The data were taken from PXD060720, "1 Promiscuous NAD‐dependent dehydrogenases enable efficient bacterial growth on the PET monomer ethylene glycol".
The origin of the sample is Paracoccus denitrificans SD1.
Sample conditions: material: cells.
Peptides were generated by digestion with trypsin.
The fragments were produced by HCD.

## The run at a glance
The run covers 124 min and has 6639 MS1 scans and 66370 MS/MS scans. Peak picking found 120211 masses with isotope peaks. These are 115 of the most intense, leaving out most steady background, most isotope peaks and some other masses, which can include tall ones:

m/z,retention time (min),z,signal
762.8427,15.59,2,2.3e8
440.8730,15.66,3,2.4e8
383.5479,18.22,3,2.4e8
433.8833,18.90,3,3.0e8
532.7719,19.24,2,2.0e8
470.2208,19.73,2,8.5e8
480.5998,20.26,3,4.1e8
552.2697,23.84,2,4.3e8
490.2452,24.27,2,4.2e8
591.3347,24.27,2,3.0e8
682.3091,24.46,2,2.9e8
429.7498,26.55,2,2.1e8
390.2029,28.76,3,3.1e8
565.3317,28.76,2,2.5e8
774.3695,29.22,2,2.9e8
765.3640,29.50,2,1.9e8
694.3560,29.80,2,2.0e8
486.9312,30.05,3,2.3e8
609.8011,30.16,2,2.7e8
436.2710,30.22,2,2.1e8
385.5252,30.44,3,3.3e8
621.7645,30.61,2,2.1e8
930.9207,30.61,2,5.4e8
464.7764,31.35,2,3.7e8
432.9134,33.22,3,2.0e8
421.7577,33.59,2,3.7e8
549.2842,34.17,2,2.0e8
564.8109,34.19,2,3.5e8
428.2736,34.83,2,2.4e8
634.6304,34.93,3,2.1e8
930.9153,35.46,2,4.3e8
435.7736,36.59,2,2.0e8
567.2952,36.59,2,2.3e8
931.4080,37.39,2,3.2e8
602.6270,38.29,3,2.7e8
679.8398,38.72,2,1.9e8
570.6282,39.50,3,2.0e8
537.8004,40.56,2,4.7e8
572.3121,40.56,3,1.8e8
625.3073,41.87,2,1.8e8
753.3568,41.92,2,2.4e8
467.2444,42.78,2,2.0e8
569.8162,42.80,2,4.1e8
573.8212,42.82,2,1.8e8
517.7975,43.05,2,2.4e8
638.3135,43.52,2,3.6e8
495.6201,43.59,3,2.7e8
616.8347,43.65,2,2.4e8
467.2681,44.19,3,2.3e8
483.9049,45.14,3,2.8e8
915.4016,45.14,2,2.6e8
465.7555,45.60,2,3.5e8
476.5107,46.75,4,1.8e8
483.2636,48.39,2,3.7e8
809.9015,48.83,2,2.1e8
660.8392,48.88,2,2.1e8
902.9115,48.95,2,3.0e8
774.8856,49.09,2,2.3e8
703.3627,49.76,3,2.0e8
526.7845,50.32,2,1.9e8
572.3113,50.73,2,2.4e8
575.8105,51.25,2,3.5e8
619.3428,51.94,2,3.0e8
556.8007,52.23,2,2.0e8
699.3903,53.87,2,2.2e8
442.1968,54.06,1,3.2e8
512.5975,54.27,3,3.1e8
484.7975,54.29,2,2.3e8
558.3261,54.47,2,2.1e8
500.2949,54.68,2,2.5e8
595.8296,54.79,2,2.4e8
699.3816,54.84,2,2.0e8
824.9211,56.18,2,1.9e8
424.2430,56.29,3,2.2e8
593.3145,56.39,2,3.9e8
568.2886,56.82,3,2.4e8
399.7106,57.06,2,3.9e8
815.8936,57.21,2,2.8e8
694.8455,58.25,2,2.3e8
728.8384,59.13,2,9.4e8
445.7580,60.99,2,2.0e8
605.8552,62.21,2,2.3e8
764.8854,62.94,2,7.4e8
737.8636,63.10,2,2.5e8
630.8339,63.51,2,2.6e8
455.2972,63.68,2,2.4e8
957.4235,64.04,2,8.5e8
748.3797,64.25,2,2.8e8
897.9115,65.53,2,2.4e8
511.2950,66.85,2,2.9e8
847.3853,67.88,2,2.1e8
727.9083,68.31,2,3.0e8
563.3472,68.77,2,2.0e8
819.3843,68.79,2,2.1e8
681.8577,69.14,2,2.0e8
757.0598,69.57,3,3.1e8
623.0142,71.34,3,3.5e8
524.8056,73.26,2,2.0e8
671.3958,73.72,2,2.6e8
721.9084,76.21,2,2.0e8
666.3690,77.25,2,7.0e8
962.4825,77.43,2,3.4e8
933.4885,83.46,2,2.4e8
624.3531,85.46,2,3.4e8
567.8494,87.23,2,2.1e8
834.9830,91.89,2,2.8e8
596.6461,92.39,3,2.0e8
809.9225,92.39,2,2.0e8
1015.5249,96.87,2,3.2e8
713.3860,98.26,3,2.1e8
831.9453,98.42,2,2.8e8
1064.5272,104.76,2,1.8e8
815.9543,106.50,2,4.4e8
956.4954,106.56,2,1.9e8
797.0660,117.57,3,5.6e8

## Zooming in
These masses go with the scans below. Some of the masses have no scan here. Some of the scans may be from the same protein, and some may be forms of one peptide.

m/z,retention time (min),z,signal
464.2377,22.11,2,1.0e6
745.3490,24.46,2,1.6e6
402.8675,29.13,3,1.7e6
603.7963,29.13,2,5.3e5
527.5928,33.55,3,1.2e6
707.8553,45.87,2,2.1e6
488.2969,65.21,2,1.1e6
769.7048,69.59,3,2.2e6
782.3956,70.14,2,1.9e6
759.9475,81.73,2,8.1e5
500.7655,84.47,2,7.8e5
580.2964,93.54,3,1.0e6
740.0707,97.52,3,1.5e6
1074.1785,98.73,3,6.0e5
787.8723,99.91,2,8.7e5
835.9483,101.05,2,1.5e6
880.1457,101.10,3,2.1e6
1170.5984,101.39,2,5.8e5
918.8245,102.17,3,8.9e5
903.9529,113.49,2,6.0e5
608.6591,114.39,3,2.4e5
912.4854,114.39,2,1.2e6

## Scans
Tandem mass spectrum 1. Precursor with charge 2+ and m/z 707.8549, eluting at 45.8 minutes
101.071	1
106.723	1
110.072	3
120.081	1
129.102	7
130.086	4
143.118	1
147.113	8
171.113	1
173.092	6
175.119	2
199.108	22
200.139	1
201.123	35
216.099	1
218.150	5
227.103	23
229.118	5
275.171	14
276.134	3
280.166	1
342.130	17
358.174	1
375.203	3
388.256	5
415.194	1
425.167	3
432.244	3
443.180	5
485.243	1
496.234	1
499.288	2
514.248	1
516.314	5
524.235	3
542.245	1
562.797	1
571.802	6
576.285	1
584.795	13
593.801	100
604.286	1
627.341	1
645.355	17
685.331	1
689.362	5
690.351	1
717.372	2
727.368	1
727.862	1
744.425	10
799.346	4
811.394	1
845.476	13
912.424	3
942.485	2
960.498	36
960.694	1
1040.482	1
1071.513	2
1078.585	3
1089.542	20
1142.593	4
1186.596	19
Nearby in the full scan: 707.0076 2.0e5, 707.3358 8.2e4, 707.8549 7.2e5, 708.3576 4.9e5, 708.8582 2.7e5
First choice: DLPEDTVEQIGAK
Probability correct: 99%
Alternatives: none in contention
Protein: site-specific DNA-methyltransferase (adenine-specific) (Pden_1525, A1B281)
Fragment matches: 593.801 y11++, 960.498 y9+, 201.123 a2+, 227.103 PE internal, 199.108 PE-CO internal, 1089.542 y10+, 1186.596 y11+, 645.355 y6+, 342.130 PED internal, 275.171 y3+, 845.476 y8+, 584.795 y11-H2O++, 744.425 y7+, 147.113 y1+, 129.102 y1-H2O+, 229.118 b2+, 443.180 PEDT internal, 218.150 y2+, 388.256 y4+, 516.314 y5+, 130.086 y1-NH3+, 499.288 y5-NH3+, 942.485 y9-H2O+, 200.139 y2-H2O+, 542.245 PEDTV internal, 627.341 y6-H2O+, 171.113 IG internal, 143.118 IG-CO internal, 101.071 immonium Q

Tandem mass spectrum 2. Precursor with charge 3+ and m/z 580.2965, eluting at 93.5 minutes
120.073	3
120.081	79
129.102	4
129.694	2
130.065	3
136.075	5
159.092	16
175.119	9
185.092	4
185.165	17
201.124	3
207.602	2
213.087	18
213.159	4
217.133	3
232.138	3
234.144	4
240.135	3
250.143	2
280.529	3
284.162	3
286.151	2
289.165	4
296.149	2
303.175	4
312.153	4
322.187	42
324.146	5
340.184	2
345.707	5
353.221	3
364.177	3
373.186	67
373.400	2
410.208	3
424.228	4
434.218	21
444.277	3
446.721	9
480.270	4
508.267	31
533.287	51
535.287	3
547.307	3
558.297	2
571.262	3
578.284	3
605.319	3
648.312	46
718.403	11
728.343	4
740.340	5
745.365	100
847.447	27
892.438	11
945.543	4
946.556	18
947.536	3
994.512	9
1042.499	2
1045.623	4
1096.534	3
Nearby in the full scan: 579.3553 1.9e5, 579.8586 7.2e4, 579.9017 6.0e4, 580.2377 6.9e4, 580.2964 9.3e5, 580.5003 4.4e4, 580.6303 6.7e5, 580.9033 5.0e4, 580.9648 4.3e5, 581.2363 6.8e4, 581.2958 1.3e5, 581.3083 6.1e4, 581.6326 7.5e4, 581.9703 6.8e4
First choice: ALHWPLEFPDVMQR
Probability correct: 99%
Alternatives: none in contention
Protein: site-specific DNA-methyltransferase (adenine-specific) (Pden_1525, A1B281)
Fragment matches: 745.365 y6+, 120.081 immonium F, 373.186 y6++, 533.287 y4+, 648.312 y5+, 322.187 b3+, 508.267 b4+, 847.447 b7+, 434.218 y3+, 213.087 PD internal, 159.092 immonium W, 718.403 b6+, 892.438 y7+, 175.119 y1+, 994.512 b8+, 446.721 y7++, 324.146 HW internal, 424.228 b7++, 312.153 PDV internal, 185.092 PD-CO internal, 480.270 a4+, 728.343 y6-NH3+, 303.175 y2+, 364.177 y6-H2O++, 605.319 b5+, 286.151 y2-NH3+, 340.184 PLE internal, 296.149 HW-CO internal

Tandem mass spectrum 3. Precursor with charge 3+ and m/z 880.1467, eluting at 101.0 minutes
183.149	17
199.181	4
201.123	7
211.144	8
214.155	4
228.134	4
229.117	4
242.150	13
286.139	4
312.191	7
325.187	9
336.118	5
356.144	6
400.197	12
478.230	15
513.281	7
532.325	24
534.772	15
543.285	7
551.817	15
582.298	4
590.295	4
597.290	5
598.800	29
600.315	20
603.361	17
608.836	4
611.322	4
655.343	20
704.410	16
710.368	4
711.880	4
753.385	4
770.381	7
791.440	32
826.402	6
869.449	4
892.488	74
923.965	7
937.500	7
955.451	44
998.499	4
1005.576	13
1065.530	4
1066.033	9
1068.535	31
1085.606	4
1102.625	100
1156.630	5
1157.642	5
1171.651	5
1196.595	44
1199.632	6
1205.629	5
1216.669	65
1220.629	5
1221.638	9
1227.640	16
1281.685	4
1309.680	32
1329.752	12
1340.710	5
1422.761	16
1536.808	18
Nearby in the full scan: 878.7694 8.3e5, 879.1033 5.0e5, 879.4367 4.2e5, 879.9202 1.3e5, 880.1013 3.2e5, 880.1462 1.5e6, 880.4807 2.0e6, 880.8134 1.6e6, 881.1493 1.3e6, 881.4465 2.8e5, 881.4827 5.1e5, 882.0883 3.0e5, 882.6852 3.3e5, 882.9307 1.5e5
First choice: VYHLSPEEIQLINPITSTAPIFR
Probability correct: 99%
Alternatives: none in contention
Protein: site-specific DNA-methyltransferase (adenine-specific) (Pden_1525, A1B281)
Fragment matches: 1102.625 y10+, 892.488 y8+, 1216.669 y11+, 955.451 b8+, 1196.595 b10+, 791.440 y7+, 1309.680 b11+, 1068.535 b9+, 598.800 b10++, 532.325 y4+, 655.343 b11++, 600.315 b5+, 1536.808 b13+, 183.149 PI-CO internal, 603.361 y5+, 1422.761 b12+, 704.410 y6+, 534.772 b9++, 551.817 y10++, 478.230 b8++, 242.150 IQ internal, 1005.576 y9+, 1329.752 y12+, 400.197 b3+, 325.187 INP internal, 211.144 PI internal, 513.281 b4+, 201.123 LS internal, 312.191 PIT internal, 826.402 b7+, 1199.632 y11-NH3+, 356.144 PEE internal, 597.290 PEEIQ internal, 582.298 b5-H2O+, 214.155 IQ-CO internal, 1281.685 a11+, 1085.606 y10-NH3+, 228.134 IN internal, 710.368 PEEIQL internal, 711.880 b12++, 608.836 y11++

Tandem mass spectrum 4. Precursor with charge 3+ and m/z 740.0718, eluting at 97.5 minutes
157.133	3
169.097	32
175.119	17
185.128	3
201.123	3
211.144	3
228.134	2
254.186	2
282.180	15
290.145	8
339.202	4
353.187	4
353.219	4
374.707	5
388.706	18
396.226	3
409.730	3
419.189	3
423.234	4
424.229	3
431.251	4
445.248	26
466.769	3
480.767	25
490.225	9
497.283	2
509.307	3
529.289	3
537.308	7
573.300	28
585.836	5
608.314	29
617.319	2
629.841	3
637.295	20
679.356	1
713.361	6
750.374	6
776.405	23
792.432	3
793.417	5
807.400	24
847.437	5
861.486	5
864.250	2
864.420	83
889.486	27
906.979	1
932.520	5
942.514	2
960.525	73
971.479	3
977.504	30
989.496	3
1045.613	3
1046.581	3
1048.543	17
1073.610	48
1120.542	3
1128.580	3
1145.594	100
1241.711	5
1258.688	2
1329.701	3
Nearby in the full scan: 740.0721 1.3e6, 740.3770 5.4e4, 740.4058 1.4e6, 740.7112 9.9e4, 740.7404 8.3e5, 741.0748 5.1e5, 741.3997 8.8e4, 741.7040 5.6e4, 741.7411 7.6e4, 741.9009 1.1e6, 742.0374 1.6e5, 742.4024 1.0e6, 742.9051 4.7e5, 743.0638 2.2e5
First choice: ALTHGQPALALPALGGLFAEDR
Probability correct: 99%
Alternatives: none in contention
Protein: site-specific DNA-methyltransferase (adenine-specific) (Pden_1525, A1B281)
Fragment matches: 1145.594 y11+, 864.420 y8+, 960.525 b10+, 1073.610 b11+, 169.097 PA internal, 977.504 y9+, 608.314 b6+, 573.300 y11++, 889.486 b9+, 445.248 b9++, 480.767 b10++, 807.400 y7+, 776.405 b8+, 637.295 y5+, 388.706 b8++, 1048.543 y10+, 175.119 y1+, 282.180 PAL internal, 490.225 y4+, 290.145 y2+, 537.308 b11++, 750.374 y6+, 585.836 b12++, 423.234 b4+, 353.219 PALA internal, 339.202 PALG internal, 353.187 b7++, 1045.613 a11+, 419.189 y3+, 157.133 a2+, 185.128 b2+, 211.144 LP internal, 509.307 PALGGL internal, 629.841 y12++, 396.226 PALGG internal, 1258.688 y12+, 228.134 LGG internal, 942.514 b10-H2O+

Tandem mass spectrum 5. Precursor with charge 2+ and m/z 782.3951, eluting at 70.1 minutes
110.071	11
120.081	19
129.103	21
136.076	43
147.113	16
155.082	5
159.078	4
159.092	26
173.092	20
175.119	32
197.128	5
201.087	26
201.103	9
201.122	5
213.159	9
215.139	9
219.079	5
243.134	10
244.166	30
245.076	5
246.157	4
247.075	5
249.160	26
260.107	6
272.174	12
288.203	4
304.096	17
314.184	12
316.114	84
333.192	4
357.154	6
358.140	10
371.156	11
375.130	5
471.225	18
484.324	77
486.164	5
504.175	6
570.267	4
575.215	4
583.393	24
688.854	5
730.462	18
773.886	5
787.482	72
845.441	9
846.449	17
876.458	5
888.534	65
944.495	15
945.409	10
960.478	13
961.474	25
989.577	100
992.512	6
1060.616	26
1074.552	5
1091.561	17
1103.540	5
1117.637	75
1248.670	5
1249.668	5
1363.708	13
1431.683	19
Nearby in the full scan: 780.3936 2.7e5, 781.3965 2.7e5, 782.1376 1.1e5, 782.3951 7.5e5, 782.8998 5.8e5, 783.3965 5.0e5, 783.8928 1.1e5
First choice: AEDMGATTGFVPVLR
Probability correct: 99%
Alternatives: none in contention
Protein: site-specific DNA-methyltransferase (adenine-specific) (Pden_1525, A1B281)
Fragment matches: 989.577 y9+, 316.114 b3+, 484.324 y4+, 1117.637 y11+, 787.482 y7+, 888.534 y8+, 175.119 y1+, 1060.616 y10+, 201.087 b2+, 583.393 y5+, 173.092 a2+, 120.081 immonium F, 730.462 y6+, 304.096 DMG internal, 1363.708 y13+, 213.159 VL internal, 504.175 b5+, 260.107 MGA internal, 773.886 precursor-NH3++, 1249.668 y12+ 13C, 219.079 DM-CO internal, 486.164 b5-H2O+, 1248.670 y12+, 197.128 VP internal, 245.076 ED internal, 247.075 DM internal, 575.215 b6+, 159.078 TG internal, 288.203 y2+

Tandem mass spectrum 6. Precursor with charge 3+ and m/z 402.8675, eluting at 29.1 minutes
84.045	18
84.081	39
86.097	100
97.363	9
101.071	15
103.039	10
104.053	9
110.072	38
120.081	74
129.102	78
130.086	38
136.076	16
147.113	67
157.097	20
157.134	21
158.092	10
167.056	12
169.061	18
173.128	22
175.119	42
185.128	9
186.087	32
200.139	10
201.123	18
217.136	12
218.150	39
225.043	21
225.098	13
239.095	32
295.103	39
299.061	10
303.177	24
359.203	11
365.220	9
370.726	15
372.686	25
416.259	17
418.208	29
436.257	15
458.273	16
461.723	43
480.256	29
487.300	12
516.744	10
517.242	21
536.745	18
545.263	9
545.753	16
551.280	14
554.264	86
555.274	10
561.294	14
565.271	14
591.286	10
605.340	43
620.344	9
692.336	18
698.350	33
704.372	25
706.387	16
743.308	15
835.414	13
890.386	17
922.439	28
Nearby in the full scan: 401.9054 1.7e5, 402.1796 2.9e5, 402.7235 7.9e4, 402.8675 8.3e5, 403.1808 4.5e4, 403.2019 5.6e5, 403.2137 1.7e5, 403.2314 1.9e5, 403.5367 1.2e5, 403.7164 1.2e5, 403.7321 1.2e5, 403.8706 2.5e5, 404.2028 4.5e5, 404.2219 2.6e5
First choice: VGQSHFDAFAK
Probability correct: 99%
Alternatives: none in contention
Protein: site-specific DNA-methyltransferase (adenine-specific) (Pden_1525, A1B281)
Fragment matches: 554.264 y10++, 129.102 a2+, 120.081 immonium F, 147.113 y1+, 461.723 y8++, 218.150 y2+, 84.081 immonium K-NH3, 130.086 y1-NH3+, 110.072 immonium H, 698.350 y6+, 186.087 GQ internal, 418.208 y7++, 922.439 y8+, 517.242 y9-NH3++, 157.097 b2+, 201.123 y2-NH3+, 84.045 immonium Q-NH3, 545.753 y10-NH3++, 101.071 immonium Q, 436.257 y4+, 551.280 y5+, 225.098 SH internal, 835.414 y7+, 200.139 y2-H2O+, 158.092 GQ-CO internal, 516.744 y9-H2O++, 365.220 y3+, 545.263 y10-H2O++

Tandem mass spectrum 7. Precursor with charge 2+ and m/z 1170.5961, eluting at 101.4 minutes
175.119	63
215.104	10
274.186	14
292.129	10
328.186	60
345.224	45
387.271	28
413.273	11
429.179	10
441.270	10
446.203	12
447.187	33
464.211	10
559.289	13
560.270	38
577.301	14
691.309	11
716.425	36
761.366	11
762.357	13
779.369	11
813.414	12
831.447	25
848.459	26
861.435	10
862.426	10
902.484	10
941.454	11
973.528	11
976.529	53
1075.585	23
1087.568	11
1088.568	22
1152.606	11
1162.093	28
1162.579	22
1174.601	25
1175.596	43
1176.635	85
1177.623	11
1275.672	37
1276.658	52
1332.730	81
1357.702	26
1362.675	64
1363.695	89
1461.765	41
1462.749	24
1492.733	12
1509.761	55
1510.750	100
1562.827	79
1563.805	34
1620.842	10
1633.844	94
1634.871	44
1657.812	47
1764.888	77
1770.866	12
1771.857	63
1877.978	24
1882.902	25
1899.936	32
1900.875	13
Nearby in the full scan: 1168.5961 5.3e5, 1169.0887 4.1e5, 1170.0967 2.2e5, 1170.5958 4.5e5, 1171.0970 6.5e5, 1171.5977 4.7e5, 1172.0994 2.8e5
First choice: VDLIQNFFSTSNAADSEIIVR via the M+1 peak
Probability correct: 90%
Alternatives: VDLIQN(deam)FFSTSNAADSEIIVR (prob. 10%)
The 1 Da shift has two readings: isotope or deamidation.
Protein: site-specific DNA-methyltransferase (adenine-specific) (Pden_1525, A1B281)
Fragment matches, taking the likeliest candidate: 1362.675 y13+, 175.119 y1+, 1771.857 y16+ 13C, 328.186 b3+, 1509.761 y14+, 1175.596 y11+ 13C, 1275.672 y12+, 716.425 y6+, 387.271 y3+, 1174.601 y11+, 831.447 y7+, 1088.568 y10+ 13C, 274.186 y2+, 1492.733 y14-NH3+, 813.414 b7-NH3+, 1770.866 y16+, 413.273 a4+, 973.528 y9+, 941.454 y17-NH3++, 1087.568 y10+, 902.484 y8+, 441.270 b4+, 215.104 b2+

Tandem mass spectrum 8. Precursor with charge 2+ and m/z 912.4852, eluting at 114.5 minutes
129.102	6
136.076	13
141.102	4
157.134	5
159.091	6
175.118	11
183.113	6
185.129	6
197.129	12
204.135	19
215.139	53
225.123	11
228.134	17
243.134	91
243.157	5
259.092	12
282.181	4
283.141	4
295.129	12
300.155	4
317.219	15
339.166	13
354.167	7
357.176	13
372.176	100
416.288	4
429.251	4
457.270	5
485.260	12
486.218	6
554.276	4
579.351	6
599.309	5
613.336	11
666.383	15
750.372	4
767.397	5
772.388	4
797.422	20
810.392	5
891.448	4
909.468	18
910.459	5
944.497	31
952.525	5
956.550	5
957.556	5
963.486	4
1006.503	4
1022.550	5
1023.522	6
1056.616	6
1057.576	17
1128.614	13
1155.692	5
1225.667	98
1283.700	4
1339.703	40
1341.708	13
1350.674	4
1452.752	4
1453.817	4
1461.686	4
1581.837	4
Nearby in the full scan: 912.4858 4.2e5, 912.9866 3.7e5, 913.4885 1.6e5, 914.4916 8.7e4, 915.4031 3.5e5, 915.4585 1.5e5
First choice: LEEINPALFMSYVLGK
Probability correct: 99%
Alternatives: none in contention
Protein: site-specific DNA-methyltransferase (adenine-specific) (Pden_1525, A1B281)
Fragment matches: 372.176 b3+, 1225.667 y11+, 243.134 b2+, 215.139 a2+, 1339.703 y12+, 944.497 y8+, 797.422 y7+, 204.135 y2+, 228.134 IN internal, 1057.576 y9+, 666.383 y6+, 317.219 y3+, 357.176 EIN internal, 1128.614 y10+, 339.166 EIN-H2O internal, 136.076 immonium Y, 485.260 b4+, 259.092 EE internal, 613.336 y11++, 225.123 b2-H2O+, 354.167 b3-H2O+, 185.129 AL internal, 129.102 y1-H2O+, 486.218 EEIN internal, 579.351 y5+, 599.309 b5+, 157.134 AL-CO internal, 767.397 b7+, 457.270 a4+, 429.251 PALF internal, 416.288 y4+, 1581.837 y14+, 750.372 b7-NH3+, 282.181 PAL internal, 283.141 NPA internal

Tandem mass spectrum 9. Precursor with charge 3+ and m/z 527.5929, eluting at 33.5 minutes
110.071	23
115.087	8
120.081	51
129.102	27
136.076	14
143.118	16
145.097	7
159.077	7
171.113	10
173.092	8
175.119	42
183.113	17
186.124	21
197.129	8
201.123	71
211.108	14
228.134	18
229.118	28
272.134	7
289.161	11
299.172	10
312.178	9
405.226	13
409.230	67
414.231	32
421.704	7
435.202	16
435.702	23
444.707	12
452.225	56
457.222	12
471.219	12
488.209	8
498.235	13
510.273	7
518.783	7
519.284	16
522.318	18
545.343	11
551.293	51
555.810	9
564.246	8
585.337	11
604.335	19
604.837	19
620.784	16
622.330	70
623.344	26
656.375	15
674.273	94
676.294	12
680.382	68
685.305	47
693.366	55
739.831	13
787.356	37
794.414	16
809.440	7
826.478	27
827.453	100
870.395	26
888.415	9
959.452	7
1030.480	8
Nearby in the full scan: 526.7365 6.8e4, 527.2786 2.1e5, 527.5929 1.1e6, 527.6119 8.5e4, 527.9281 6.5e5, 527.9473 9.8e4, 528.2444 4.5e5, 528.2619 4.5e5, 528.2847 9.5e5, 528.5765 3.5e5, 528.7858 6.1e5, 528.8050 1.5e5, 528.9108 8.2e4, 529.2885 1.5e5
First choice: TRDDADLTAAVYNR
Probability correct: 99%
Alternatives: none in contention
Protein: site-specific DNA-methyltransferase (adenine-specific) (Pden_1525, A1B281)
Fragment matches: 674.273 b6+, 622.330 y5+, 452.225 y3+, 693.366 y6+, 551.293 y4+, 175.119 y1+, 787.356 b7+, 870.395 b8-H2O+, 435.702 b8-H2O++, 794.414 y7+, 435.202 y3-NH3+, 136.076 immonium Y, 471.219 b9-H2O++, 444.707 b8++, 289.161 y2+, 1030.480 b10+, 488.209 b4+, 272.134 y2-NH3+
Apparently also in the isolation window: VQAVAPELAR (2+), giving 228.134 b2+, 299.172 b3+, 585.337 y5+, 656.375 y6+, 826.478 y8+

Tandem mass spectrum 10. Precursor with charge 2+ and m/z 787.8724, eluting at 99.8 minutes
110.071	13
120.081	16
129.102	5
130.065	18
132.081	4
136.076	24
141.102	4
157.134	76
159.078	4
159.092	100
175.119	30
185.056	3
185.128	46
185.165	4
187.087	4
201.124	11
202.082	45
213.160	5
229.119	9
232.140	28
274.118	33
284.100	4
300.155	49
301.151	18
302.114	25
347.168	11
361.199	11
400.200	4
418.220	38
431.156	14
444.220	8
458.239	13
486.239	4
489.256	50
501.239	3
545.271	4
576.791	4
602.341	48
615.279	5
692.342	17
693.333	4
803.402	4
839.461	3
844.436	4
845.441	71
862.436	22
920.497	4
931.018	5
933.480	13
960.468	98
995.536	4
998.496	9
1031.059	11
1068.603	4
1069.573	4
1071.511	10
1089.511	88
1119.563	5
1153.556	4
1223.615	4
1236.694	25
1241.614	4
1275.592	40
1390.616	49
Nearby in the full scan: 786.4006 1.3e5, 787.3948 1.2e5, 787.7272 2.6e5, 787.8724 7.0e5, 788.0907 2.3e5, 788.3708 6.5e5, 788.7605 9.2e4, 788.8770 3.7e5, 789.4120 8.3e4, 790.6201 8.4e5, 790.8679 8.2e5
First choice: ALDWEDGWLAGWR
Probability correct: 99%
Alternatives: none in contention
Protein: site-specific DNA-methyltransferase (adenine-specific) (Pden_1525, A1B281)
Fragment matches: 159.092 immonium W, 960.468 y8+, 1089.511 y9+, 157.134 a2+, 845.441 y7+, 489.256 y4+, 1390.616 y11+, 300.155 b3+, 602.341 y5+, 185.128 b2+, 1275.592 y10+, 418.220 y3+, 274.118 DW-CO internal, 175.119 y1+, 302.114 DW internal, 431.156 DWE internal, 458.239 a4+, 361.199 y2+, 201.124 LD-CO internal, 229.119 LD internal, 615.279 b5+, 486.239 b4+
Apparently also in the isolation window: SNVAEAIFGVHPAPIGDILIDGR (3+), giving 202.082 b2+, 232.140 y2+, 301.151 b3+, 347.168 y3+, 1068.603 y10+, 1236.694 y12+

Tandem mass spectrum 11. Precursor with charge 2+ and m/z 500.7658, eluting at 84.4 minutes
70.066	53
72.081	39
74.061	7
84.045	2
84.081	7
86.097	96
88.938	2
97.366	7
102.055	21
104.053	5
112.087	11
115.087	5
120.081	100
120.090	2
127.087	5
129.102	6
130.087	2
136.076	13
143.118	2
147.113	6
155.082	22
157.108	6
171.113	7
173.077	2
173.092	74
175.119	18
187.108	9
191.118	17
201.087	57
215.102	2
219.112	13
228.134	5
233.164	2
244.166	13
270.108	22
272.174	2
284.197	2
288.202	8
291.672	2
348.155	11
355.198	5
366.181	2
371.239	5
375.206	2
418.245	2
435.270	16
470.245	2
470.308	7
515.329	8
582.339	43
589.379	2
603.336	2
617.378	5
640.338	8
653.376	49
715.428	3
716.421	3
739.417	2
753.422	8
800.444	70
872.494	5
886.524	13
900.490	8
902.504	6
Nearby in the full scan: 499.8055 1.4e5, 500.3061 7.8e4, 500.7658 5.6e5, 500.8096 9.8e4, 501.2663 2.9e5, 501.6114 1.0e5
First choice: AEFAFFLR
Probability correct: 99%
Alternatives: none in contention
Protein: site-specific DNA-methyltransferase (adenine-specific) (Pden_1525, A1B281)
Fragment matches: 120.081 immonium F, 86.097 immonium L/I, 173.092 a2+, 800.444 y6+, 201.087 b2+, 653.376 y5+, 582.339 y4+, 102.055 immonium E, 175.119 y1+, 191.118 FA-CO internal, 435.270 y3+, 219.112 FA internal, 348.155 b3+, 112.087 immonium R-NH3, 288.202 y2+, 157.108 y1-H2O+, 418.245 y3-NH3+, 291.672 y4++, 84.045 immonium E-H2O, 366.181 FAF internal

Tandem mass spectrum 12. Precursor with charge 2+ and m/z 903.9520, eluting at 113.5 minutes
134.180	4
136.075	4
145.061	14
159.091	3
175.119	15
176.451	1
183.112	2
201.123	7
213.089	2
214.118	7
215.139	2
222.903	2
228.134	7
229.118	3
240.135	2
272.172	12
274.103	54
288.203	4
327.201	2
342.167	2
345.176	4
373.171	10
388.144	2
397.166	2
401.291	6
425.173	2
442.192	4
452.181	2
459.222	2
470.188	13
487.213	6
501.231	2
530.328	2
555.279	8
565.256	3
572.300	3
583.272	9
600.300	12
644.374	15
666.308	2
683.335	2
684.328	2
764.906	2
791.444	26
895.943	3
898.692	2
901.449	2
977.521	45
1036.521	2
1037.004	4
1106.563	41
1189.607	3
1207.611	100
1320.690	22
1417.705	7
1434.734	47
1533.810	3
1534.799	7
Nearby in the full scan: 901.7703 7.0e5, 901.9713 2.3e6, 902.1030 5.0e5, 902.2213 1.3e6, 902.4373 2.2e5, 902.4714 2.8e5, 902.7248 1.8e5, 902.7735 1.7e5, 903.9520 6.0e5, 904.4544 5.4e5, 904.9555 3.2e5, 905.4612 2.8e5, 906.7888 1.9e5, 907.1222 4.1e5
First choice: SGEVNLTEWFNELLR
Probability correct: 99%
Alternatives: none in contention
Protein: site-specific DNA-methyltransferase (adenine-specific) (Pden_1525, A1B281)
Fragment matches: 1207.611 y9+, 274.103 b3+, 1434.734 y11+, 977.521 y7+, 1106.563 y8+, 791.444 y6+, 1320.690 y10+, 644.374 y5+, 175.119 y1+, 145.061 b2+, 470.188 b5-NH3+, 600.300 b6+, 373.171 b4+, 583.272 b6-NH3+, 201.123 EV-CO internal, 1417.705 y11-NH3+, 214.118 VN internal, 228.134 NL internal, 487.213 b5+, 401.291 y3+, 288.203 y2+, 345.176 a4+, 1533.810 y12+, 229.118 EV internal, 1189.607 y9-H2O+, 159.091 immonium W, 572.300 a6+, 530.328 y4+, 684.328 b7-NH3+, 215.139 LT internal, 459.222 a5+, 683.335 b7-H2O+, 327.201 VNL internal

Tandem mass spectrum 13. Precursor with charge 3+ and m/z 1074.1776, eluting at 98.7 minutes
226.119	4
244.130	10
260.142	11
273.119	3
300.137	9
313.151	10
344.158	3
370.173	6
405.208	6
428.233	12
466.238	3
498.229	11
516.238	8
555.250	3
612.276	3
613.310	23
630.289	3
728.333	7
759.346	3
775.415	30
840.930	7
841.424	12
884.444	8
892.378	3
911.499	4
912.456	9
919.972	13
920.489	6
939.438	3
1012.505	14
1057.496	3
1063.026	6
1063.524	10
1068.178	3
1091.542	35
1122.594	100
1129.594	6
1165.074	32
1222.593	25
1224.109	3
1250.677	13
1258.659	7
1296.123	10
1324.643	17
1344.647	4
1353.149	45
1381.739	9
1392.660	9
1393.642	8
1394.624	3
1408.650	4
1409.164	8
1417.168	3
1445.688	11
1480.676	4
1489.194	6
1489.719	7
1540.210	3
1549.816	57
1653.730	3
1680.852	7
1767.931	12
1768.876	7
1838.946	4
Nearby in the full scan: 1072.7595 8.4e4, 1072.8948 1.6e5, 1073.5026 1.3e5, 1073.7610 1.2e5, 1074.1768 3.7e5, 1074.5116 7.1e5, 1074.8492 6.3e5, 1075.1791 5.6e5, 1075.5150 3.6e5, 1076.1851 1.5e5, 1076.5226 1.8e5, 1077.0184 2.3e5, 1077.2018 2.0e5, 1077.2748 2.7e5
First choice: AATSGQGGFDFGTGQASMPAMKPLALDFSGFR
Probability correct: 99%
Alternatives: none in contention
Protein: site-specific DNA-methyltransferase (adenine-specific) (Pden_1525, A1B281)
Fragment matches: 1122.594 y10+, 1549.816 y14+, 1353.149 y26++, 1091.542 y21++, 1165.074 y22++, 775.415 y14++, 1222.593 y23++, 613.310 y5+, 1324.643 y25++, 1012.505 y19++, 919.972 y17++, 1250.677 y11+, 428.233 PAMK internal, 841.424 y7+, 260.142 MK internal, 498.229 b6-H2O+, 1445.688 y28++, 1063.524 y20++ 13C, 1296.123 y24++, 313.151 b4-H2O+, 244.130 b3+, 1381.739 y12+, 300.137 MPA internal, 912.456 y8+, 1409.164 y27-NH3++ 13C, 884.444 y16++, 516.238 b6+, 728.333 y6+, 1680.852 y15+, 840.930 y15++, 1063.026 y20++, 1489.194 y29++, 370.173 b5-H2O+, 226.119 b3-H2O+, 1344.647 y26-NH3++, 1838.946 y17+, 1408.650 y27-NH3++, 1480.676 y29-NH3++, 1417.168 y27++, 892.378 b10+, 759.346 b9-H2O+, 612.276 b8-H2O+, 344.158 GTGQ internal, 1068.178 precursor-H2O+++, 466.238 y4+, 555.250 b7-H2O+, 630.289 b8+, 273.119 SGQ internal

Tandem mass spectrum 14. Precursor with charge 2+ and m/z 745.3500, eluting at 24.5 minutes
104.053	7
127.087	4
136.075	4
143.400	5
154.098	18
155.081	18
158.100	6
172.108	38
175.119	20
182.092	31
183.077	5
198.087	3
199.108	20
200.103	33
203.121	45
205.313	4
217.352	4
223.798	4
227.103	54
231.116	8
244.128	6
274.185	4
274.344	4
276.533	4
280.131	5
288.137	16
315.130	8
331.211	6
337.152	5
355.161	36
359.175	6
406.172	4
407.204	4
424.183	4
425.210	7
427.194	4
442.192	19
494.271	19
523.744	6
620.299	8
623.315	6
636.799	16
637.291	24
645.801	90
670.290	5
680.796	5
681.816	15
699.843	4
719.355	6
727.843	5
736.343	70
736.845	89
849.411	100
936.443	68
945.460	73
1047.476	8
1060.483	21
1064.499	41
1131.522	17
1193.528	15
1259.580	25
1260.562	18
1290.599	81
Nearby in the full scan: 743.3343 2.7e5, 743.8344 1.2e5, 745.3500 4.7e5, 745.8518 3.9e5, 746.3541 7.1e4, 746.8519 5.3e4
First choice: QAPEQSPEEYGVR
Probability correct: 99%
Alternatives: none in contention
Protein: site-specific DNA-methyltransferase (adenine-specific) (Pden_1525, A1B281)
Fragment matches: 849.411 y7+, 645.801 y11++, 736.845 precursor-NH3++, 1290.599 y11+, 736.343 precursor-H2O++, 936.443 y8+, 227.103 PE internal, 1064.499 y9+, 172.108 a2+, 355.161 PEQ internal, 200.103 b2+, 182.092 b2-H2O+, 637.291 y11-NH3++, 199.108 PE-CO internal, 175.119 y1+, 494.271 y4+, 442.192 PEQS internal, 636.799 y11-H2O++, 1193.528 y10+, 1047.476 y9-NH3+, 425.210 y7++, 523.744 y9-H2O++, 623.315 y5+, 331.211 y3+, 183.077 b2-NH3+, 337.152 PEQ-H2O internal, 280.131 b3-NH3+, 136.075 immonium Y, 274.185 y2+

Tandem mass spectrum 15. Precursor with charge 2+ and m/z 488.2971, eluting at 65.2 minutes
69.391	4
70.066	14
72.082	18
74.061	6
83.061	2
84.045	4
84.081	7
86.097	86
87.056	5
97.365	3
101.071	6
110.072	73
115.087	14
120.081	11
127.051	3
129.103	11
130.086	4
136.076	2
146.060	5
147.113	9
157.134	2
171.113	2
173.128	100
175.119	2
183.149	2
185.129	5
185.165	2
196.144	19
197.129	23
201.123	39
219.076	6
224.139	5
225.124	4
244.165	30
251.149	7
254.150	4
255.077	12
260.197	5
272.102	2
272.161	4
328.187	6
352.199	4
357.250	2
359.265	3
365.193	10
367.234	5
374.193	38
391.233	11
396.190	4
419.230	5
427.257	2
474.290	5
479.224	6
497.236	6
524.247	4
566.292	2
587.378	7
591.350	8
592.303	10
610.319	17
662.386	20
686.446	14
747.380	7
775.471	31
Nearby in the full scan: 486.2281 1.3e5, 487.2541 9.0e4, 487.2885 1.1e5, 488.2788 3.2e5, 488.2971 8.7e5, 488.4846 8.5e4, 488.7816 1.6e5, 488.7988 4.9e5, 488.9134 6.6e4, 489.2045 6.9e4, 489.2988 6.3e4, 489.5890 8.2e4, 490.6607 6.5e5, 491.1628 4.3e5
First choice: TVIASIFPK
Probability correct: 99%
Alternatives: none in contention
Protein: site-specific DNA-methyltransferase (adenine-specific) (Pden_1525, A1B281)
Fragment matches: 173.128 a2+, 86.097 immonium L/I, 201.123 b2+, 775.471 y7+, 244.165 y2+, 662.386 y6+, 72.082 immonium V, 70.066 immonium P, 120.081 immonium F, 391.233 y3+, 129.103 y1-H2O+, 147.113 y1+, 591.350 y5+, 84.081 immonium K-NH3, 74.061 a1+, 419.230 ASIF internal, 367.234 b4-H2O+, 185.129 IA internal, 254.150 IAS-H2O internal, 130.086 y1-NH3+, 272.161 IAS internal, 157.134 IA-CO internal

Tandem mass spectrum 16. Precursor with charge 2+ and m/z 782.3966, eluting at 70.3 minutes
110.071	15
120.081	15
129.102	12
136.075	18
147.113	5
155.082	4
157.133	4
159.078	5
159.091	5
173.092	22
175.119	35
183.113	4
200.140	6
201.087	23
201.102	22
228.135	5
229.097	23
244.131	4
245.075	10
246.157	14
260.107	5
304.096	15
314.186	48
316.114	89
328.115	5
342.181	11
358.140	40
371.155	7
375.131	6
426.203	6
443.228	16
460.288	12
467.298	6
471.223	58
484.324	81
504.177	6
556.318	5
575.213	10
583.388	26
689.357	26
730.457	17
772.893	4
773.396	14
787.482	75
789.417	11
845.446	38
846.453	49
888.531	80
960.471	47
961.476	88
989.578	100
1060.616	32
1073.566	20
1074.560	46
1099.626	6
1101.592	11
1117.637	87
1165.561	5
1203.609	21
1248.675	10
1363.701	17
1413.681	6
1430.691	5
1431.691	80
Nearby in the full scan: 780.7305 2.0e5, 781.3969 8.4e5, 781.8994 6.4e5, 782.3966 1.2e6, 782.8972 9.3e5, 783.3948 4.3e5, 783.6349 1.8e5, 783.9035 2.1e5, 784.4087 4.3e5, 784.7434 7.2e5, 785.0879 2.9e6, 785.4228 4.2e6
Same precursor as scan 5 and at about the same time. The peaks in common include that scan's y6+, y7+, y8+, y9+, y10+, y11+, y12+ and y13+.
First choice: AEDMGATTGFVPVLR
Probability correct: 99%
Alternatives: none in contention
Protein: site-specific DNA-methyltransferase (adenine-specific) (Pden_1525, A1B281)
Fragment matches: 989.578 y9+, 316.114 b3+, 1117.637 y11+, 484.324 y4+, 888.531 y8+, 787.482 y7+, 175.119 y1+, 1060.616 y10+, 583.388 y5+, 201.087 b2+, 173.092 a2+, 730.457 y6+, 1363.701 y13+, 120.081 immonium F, 304.096 DMG internal, 773.396 precursor-H2O++, 575.213 b6+, 1248.675 y12+, 245.075 ED internal, 467.298 y4-NH3+, 375.131 DMGA internal, 1099.626 y11-H2O+, 504.177 b5+, 260.107 MGA internal, 159.078 TG internal

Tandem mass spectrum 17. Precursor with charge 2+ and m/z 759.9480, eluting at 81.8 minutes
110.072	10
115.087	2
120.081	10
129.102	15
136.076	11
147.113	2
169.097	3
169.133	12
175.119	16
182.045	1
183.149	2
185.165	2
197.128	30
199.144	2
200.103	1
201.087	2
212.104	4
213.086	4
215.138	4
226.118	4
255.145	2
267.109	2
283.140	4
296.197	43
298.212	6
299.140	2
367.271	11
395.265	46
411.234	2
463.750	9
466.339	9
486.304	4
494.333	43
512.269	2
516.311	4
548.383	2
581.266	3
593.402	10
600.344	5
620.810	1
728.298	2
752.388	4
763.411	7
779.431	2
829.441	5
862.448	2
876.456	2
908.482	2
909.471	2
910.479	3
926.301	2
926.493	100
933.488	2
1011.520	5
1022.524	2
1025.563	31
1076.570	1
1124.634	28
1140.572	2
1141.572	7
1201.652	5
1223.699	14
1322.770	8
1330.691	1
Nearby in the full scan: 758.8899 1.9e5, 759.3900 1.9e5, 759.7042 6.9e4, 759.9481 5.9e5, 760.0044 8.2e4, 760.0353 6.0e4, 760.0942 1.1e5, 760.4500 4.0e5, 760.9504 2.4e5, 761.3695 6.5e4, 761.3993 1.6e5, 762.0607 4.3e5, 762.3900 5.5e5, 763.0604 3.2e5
First choice: VPVVVVPPSELLDR
Probability correct: 99%
Alternatives: none in contention
Protein: site-specific DNA-methyltransferase (adenine-specific) (Pden_1525, A1B281)
Fragment matches: 926.493 y8+, 395.265 b4+, 296.197 b3+, 494.333 b5+, 1025.563 y9+, 197.128 b2+, 1124.634 y10+, 175.119 y1+, 1223.699 y11+, 169.133 a2+, 367.271 a4+, 593.402 b6+, 463.750 y8++, 466.339 a5+, 1322.770 y12+, 298.212 VVV internal, 829.441 y7+, 516.311 y4+, 199.144 VV internal, 909.471 y8-NH3+, 908.482 y8-H2O+

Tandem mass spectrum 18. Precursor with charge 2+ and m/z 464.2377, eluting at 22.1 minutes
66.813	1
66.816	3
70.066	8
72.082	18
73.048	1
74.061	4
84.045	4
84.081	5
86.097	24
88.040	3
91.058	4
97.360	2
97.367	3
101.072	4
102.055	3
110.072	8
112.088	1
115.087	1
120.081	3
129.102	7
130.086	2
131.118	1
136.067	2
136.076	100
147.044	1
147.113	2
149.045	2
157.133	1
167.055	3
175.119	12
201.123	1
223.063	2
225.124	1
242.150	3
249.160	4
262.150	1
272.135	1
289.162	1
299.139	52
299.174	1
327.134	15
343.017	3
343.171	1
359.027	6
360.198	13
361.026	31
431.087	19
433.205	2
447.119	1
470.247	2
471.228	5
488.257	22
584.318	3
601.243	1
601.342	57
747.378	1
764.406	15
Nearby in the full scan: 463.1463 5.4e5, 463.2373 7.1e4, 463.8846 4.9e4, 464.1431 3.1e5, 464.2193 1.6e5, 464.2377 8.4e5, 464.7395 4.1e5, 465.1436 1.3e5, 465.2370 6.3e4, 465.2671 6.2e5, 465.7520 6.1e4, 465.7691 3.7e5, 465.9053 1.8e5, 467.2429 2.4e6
First choice: YYLQANR
Probability correct: 99%
Alternatives: none in contention
Protein: site-specific DNA-methyltransferase (adenine-specific) (Pden_1525, A1B281)
Fragment matches: 136.076 immonium Y, 601.342 y5+, 299.139 a2+, 86.097 immonium L/I, 488.257 y4+, 764.406 y6+, 327.134 b2+, 360.198 y3+, 175.119 y1+, 471.228 y4-NH3+, 84.045 immonium Q-NH3, 101.072 immonium Q, 242.150 LQ internal, 584.318 y5-NH3+, 470.247 y4-H2O+, 289.162 y2+, 272.135 y2-NH3+, 747.378 y6-NH3+, 343.171 y3-NH3+, 112.088 immonium R-NH3

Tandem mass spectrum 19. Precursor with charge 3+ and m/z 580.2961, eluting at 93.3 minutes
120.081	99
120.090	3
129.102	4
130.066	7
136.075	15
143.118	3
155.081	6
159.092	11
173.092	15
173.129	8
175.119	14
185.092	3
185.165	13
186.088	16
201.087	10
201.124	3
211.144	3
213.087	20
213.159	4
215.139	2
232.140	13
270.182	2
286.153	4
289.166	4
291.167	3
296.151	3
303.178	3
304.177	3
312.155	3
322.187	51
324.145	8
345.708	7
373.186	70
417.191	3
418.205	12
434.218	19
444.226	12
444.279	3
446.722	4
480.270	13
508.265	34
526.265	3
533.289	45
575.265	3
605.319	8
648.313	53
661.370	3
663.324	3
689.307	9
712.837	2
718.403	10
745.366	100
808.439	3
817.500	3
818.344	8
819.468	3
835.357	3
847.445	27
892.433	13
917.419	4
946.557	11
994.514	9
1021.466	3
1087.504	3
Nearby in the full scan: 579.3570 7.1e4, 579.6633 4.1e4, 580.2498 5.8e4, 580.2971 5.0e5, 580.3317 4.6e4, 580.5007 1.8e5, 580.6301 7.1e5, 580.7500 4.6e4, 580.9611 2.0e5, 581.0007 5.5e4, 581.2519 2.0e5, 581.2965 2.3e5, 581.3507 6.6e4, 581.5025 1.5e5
The same precursor as scan 2 and at about the same time. Shared peaks include that scan's y2+, y3+, y4+, y5+, y6+, y6++, y7+ and y7++.
First choice: ALHWPLEFPDVMQR
Probability correct: 99%
Alternatives: none in contention
Protein: site-specific DNA-methyltransferase (adenine-specific) (Pden_1525, A1B281)
Fragment matches: 745.366 y6+, 120.081 immonium F, 373.186 y6++, 648.313 y5+, 322.187 b3+, 533.289 y4+, 508.265 b4+, 847.445 b7+, 213.087 PD internal, 434.218 y3+, 175.119 y1+, 480.270 a4+, 892.433 y7+, 159.092 immonium W, 718.403 b6+, 994.514 b8+, 605.319 b5+, 324.145 HW internal, 446.722 y7++, 286.153 y2-NH3+, 303.178 y2+, 185.092 PD-CO internal, 312.155 PDV internal, 304.177 b3-H2O+, 417.191 y3-NH3+, 211.144 PL internal, 296.151 HW-CO internal, 526.265 WPLE internal

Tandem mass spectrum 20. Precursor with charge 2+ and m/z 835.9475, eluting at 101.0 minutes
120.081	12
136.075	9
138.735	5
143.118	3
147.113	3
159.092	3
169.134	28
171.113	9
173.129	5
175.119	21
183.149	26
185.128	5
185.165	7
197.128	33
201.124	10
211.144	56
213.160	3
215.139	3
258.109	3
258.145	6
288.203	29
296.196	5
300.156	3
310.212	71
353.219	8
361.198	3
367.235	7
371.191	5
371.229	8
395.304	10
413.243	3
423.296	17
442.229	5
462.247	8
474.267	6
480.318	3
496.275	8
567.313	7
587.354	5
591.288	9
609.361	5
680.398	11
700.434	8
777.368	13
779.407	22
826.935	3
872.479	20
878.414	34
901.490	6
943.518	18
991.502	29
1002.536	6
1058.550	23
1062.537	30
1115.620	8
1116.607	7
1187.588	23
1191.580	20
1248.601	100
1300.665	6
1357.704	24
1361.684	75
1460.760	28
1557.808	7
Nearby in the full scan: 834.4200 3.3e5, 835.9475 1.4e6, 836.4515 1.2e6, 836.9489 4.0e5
First choice: LPVLGEALTWETWR
Probability correct: 99%
Alternatives: none in contention
Protein: site-specific DNA-methyltransferase (adenine-specific) (Pden_1525, A1B281)
Fragment matches: 1248.601 y10+, 1361.684 y11+, 310.212 b3+, 211.144 b2+, 878.414 y6+, 197.128 PV internal, 1062.537 y8+, 991.502 y7+, 1460.760 y12+, 169.134 PV-CO internal, 183.149 a2+, 779.407 y13++, 175.119 y1+, 1191.580 y9+, 423.296 b4+, 777.368 y5+, 680.398 b7+, 395.304 a4+, 591.288 y4+, 171.113 LG internal, 462.247 y3+, 496.275 PVLGE internal, 567.313 PVLGEA internal, 185.165 VL-CO internal, 1557.808 y13+, 367.235 PVLG internal, 185.128 AL internal, 609.361 b6+, 371.191 LGEA internal, 361.198 y2+, 159.092 immonium W, 480.318 b5+, 143.118 LG-CO internal, 300.156 LGE internal, 826.935 precursor-H2O++, 258.109 GEA internal, 215.139 LT internal, 213.160 VL internal
Apparently also in the isolation window: LSIGLEDAGDLIADIR (2+), giving 201.124 b2+, 288.203 y2+, 371.229 b4+, 474.267 y4+, 587.354 y5+, 700.434 y6+, 872.479 y8+, 943.518 y9+, 1058.550 y10+, 1187.588 y11+, 1357.704 y13+

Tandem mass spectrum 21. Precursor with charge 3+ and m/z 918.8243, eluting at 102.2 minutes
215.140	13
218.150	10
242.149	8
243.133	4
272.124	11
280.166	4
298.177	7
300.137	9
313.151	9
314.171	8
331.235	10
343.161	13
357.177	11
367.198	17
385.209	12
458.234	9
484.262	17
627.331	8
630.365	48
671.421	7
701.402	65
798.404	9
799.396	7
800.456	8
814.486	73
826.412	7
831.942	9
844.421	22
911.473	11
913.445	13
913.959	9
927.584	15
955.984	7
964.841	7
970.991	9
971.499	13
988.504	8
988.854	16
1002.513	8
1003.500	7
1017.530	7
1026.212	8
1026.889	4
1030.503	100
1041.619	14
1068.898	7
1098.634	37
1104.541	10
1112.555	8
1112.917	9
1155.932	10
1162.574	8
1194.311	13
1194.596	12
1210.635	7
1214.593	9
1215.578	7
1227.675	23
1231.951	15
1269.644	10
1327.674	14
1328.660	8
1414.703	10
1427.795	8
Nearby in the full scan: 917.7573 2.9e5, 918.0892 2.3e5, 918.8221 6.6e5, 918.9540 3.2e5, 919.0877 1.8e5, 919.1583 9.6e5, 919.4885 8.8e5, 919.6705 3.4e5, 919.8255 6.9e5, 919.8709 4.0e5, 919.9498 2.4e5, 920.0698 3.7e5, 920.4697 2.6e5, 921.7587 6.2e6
First choice: KPITDMSAWPSLSLEGNLIAPAMIAK
Probability correct: 99%
Alternatives: none in contention
Protein: site-specific DNA-methyltransferase (adenine-specific) (Pden_1525, A1B281)
Fragment matches: 1030.503 b9+, 814.486 y8+, 701.402 y7+, 630.365 y6+, 1098.634 y11+, 1227.675 y12+, 844.421 b8+, 484.262 PAMIA internal, 1327.674 b12+, 1041.619 y10+, 215.140 IT internal, 971.499 b18++ 13C, 385.209 PSLS internal, 1414.703 b13+, 331.235 y3+, 218.150 y2+, 970.991 b18++, 300.137 PAM internal, 1214.593 b11+, 1427.795 y14+, 1002.513 a9+, 627.331 PSLSLE internal, 826.412 b8-H2O+, 298.177 PSL internal, 243.133 LE internal, 280.166 PSL-H2O internal

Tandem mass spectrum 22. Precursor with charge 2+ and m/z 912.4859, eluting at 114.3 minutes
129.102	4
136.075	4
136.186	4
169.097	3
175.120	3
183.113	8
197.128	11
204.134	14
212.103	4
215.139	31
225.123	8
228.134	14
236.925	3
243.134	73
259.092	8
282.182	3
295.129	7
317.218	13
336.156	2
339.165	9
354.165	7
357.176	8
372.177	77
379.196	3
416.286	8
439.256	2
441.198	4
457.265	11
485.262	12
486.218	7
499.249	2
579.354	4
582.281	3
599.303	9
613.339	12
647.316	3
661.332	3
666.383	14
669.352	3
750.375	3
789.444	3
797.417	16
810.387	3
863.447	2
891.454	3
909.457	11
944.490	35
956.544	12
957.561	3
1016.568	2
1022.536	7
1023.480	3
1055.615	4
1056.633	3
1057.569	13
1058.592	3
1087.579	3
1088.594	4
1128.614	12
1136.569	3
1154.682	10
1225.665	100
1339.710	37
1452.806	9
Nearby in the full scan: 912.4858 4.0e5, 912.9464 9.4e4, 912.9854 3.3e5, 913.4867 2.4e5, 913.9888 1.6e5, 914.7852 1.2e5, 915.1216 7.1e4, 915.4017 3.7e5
Same precursor as scan 8 and at about the same time. Shared peaks include that scan's y6+, y7+, y8+, y9+, y10+, y11+, y11++ and y12+.
First choice: LEEINPALFMSYVLGK
Probability correct: 99%
Alternatives: none in contention
Protein: site-specific DNA-methyltransferase (adenine-specific) (Pden_1525, A1B281)
Fragment matches: 1225.665 y11+, 372.177 b3+, 243.134 b2+, 1339.710 y12+, 944.490 y8+, 215.139 a2+, 797.417 y7+, 666.383 y6+, 204.134 y2+, 228.134 IN internal, 1057.569 y9+, 317.218 y3+, 613.339 y11++, 485.262 b4+, 1128.614 y10+, 457.265 a4+, 599.303 b5+, 1452.806 y13+, 339.165 EIN-H2O internal, 357.176 EIN internal, 259.092 EE internal, 416.286 y4+, 225.123 b2-H2O+, 486.218 EEIN internal, 354.165 b3-H2O+, 136.075 immonium Y, 129.102 y1-H2O+, 579.354 y5+, 212.103 NP internal, 750.375 b7-NH3+, 169.097 PA internal, 582.281 b5-NH3+, 282.182 PAL internal, 863.447 b8-NH3+

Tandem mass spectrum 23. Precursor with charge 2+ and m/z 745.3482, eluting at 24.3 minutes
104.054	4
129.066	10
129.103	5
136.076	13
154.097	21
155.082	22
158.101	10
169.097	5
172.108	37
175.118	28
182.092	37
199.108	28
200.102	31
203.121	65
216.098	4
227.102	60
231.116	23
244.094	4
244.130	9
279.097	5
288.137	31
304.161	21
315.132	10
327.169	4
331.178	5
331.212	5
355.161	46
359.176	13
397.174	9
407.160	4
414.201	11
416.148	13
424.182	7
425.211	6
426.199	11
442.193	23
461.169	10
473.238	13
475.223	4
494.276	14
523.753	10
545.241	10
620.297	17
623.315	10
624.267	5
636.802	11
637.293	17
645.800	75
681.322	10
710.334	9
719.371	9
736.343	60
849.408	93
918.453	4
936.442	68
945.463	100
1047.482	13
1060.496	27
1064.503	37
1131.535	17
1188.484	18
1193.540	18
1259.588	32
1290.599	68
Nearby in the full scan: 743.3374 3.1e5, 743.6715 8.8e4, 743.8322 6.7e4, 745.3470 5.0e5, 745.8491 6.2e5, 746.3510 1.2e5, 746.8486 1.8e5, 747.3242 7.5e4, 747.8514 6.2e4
Same precursor as scan 14 and at about the same time. The peaks in common include that scan's y5+, y7+, y7++, y8+, y9+, y10+, y11+ and y11++.
First choice: QAPEQSPEEYGVR
Probability correct: 99%
Alternatives: none in contention
Protein: site-specific DNA-methyltransferase (adenine-specific) (Pden_1525, A1B281)
Fragment matches: 849.408 y7+, 645.800 y11++, 936.442 y8+, 1290.599 y11+, 736.343 precursor-H2O++, 227.102 PE internal, 355.161 PEQ internal, 182.092 b2-H2O+, 1064.503 y9+, 172.108 a2+, 200.102 b2+, 199.108 PE-CO internal, 175.118 y1+, 442.193 PEQS internal, 1193.540 y10+, 637.293 y11-NH3++, 494.276 y4+, 1047.482 y9-NH3+, 136.076 immonium Y, 636.802 y11-H2O++, 426.199 b4+, 623.315 y5+, 523.753 y9-H2O++, 681.322 y12++, 425.211 y7++, 169.097 AP internal, 331.212 y3+, 624.267 b6-NH3+, 216.098 QS internal

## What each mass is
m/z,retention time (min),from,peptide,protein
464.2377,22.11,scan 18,YYLQANR,site-specific DNA-methyltransferase (adenine-specific) (A1B281)
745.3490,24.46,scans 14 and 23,QAPEQSPEEYGVR,site-specific DNA-methyltransferase (adenine-specific) (A1B281)
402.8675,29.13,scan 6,VGQSHFDAFAK,site-specific DNA-methyltransferase (adenine-specific) (A1B281)
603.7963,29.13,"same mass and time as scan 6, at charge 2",VGQSHFDAFAK,site-specific DNA-methyltransferase (adenine-specific) (A1B281)
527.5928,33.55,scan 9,TRDDADLTAAVYNR,site-specific DNA-methyltransferase (adenine-specific) (A1B281)
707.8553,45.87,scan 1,DLPEDTVEQIGAK,site-specific DNA-methyltransferase (adenine-specific) (A1B281)
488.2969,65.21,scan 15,TVIASIFPK,site-specific DNA-methyltransferase (adenine-specific) (A1B281)
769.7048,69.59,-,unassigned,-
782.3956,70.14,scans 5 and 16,AEDMGATTGFVPVLR,site-specific DNA-methyltransferase (adenine-specific) (A1B281)
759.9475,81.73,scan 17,VPVVVVPPSELLDR,site-specific DNA-methyltransferase (adenine-specific) (A1B281)
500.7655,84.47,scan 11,AEFAFFLR,site-specific DNA-methyltransferase (adenine-specific) (A1B281)
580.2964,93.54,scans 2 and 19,ALHWPLEFPDVMQR,site-specific DNA-methyltransferase (adenine-specific) (A1B281)
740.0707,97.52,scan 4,ALTHGQPALALPALGGLFAEDR,site-specific DNA-methyltransferase (adenine-specific) (A1B281)
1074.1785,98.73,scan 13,AATSGQGGFDFGTGQASMPAMKPLALDFSGFR,site-specific DNA-methyltransferase (adenine-specific) (A1B281)
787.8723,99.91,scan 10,ALDWEDGWLAGWR,site-specific DNA-methyltransferase (adenine-specific) (A1B281)
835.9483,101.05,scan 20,LPVLGEALTWETWR,site-specific DNA-methyltransferase (adenine-specific) (A1B281)
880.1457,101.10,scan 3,VYHLSPEEIQLINPITSTAPIFR,site-specific DNA-methyltransferase (adenine-specific) (A1B281)
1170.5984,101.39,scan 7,VDLIQNFFSTSNAADSEIIVR via the M+1 peak,site-specific DNA-methyltransferase (adenine-specific) (A1B281)
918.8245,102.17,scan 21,KPITDMSAWPSLSLEGNLIAPAMIAK,site-specific DNA-methyltransferase (adenine-specific) (A1B281)
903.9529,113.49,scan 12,SGEVNLTEWFNELLR,site-specific DNA-methyltransferase (adenine-specific) (A1B281)
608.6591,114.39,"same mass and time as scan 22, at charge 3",LEEINPALFMSYVLGK,site-specific DNA-methyltransferase (adenine-specific) (A1B281)
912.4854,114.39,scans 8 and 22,LEEINPALFMSYVLGK,site-specific DNA-methyltransferase (adenine-specific) (A1B281)

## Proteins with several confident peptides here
- Scans 1, 2, 3, 4, 5, 6, 7, 8, 9, 10, 11, 12, 13, 14, 15, 16, 17, 18, 19, 20, 21, 22 and 23: 19 peptides of site-specific DNA-methyltransferase (adenine-specific) (Pden_1525, A1B281). These scans cover residues 4-29, 34-46, 61-71, 112-125, 264-278, 343-364, 606-657, 732-745, 790-805, 911-918, 929-1015, 1068-1080 and 1090-1098 of its 1459 residues.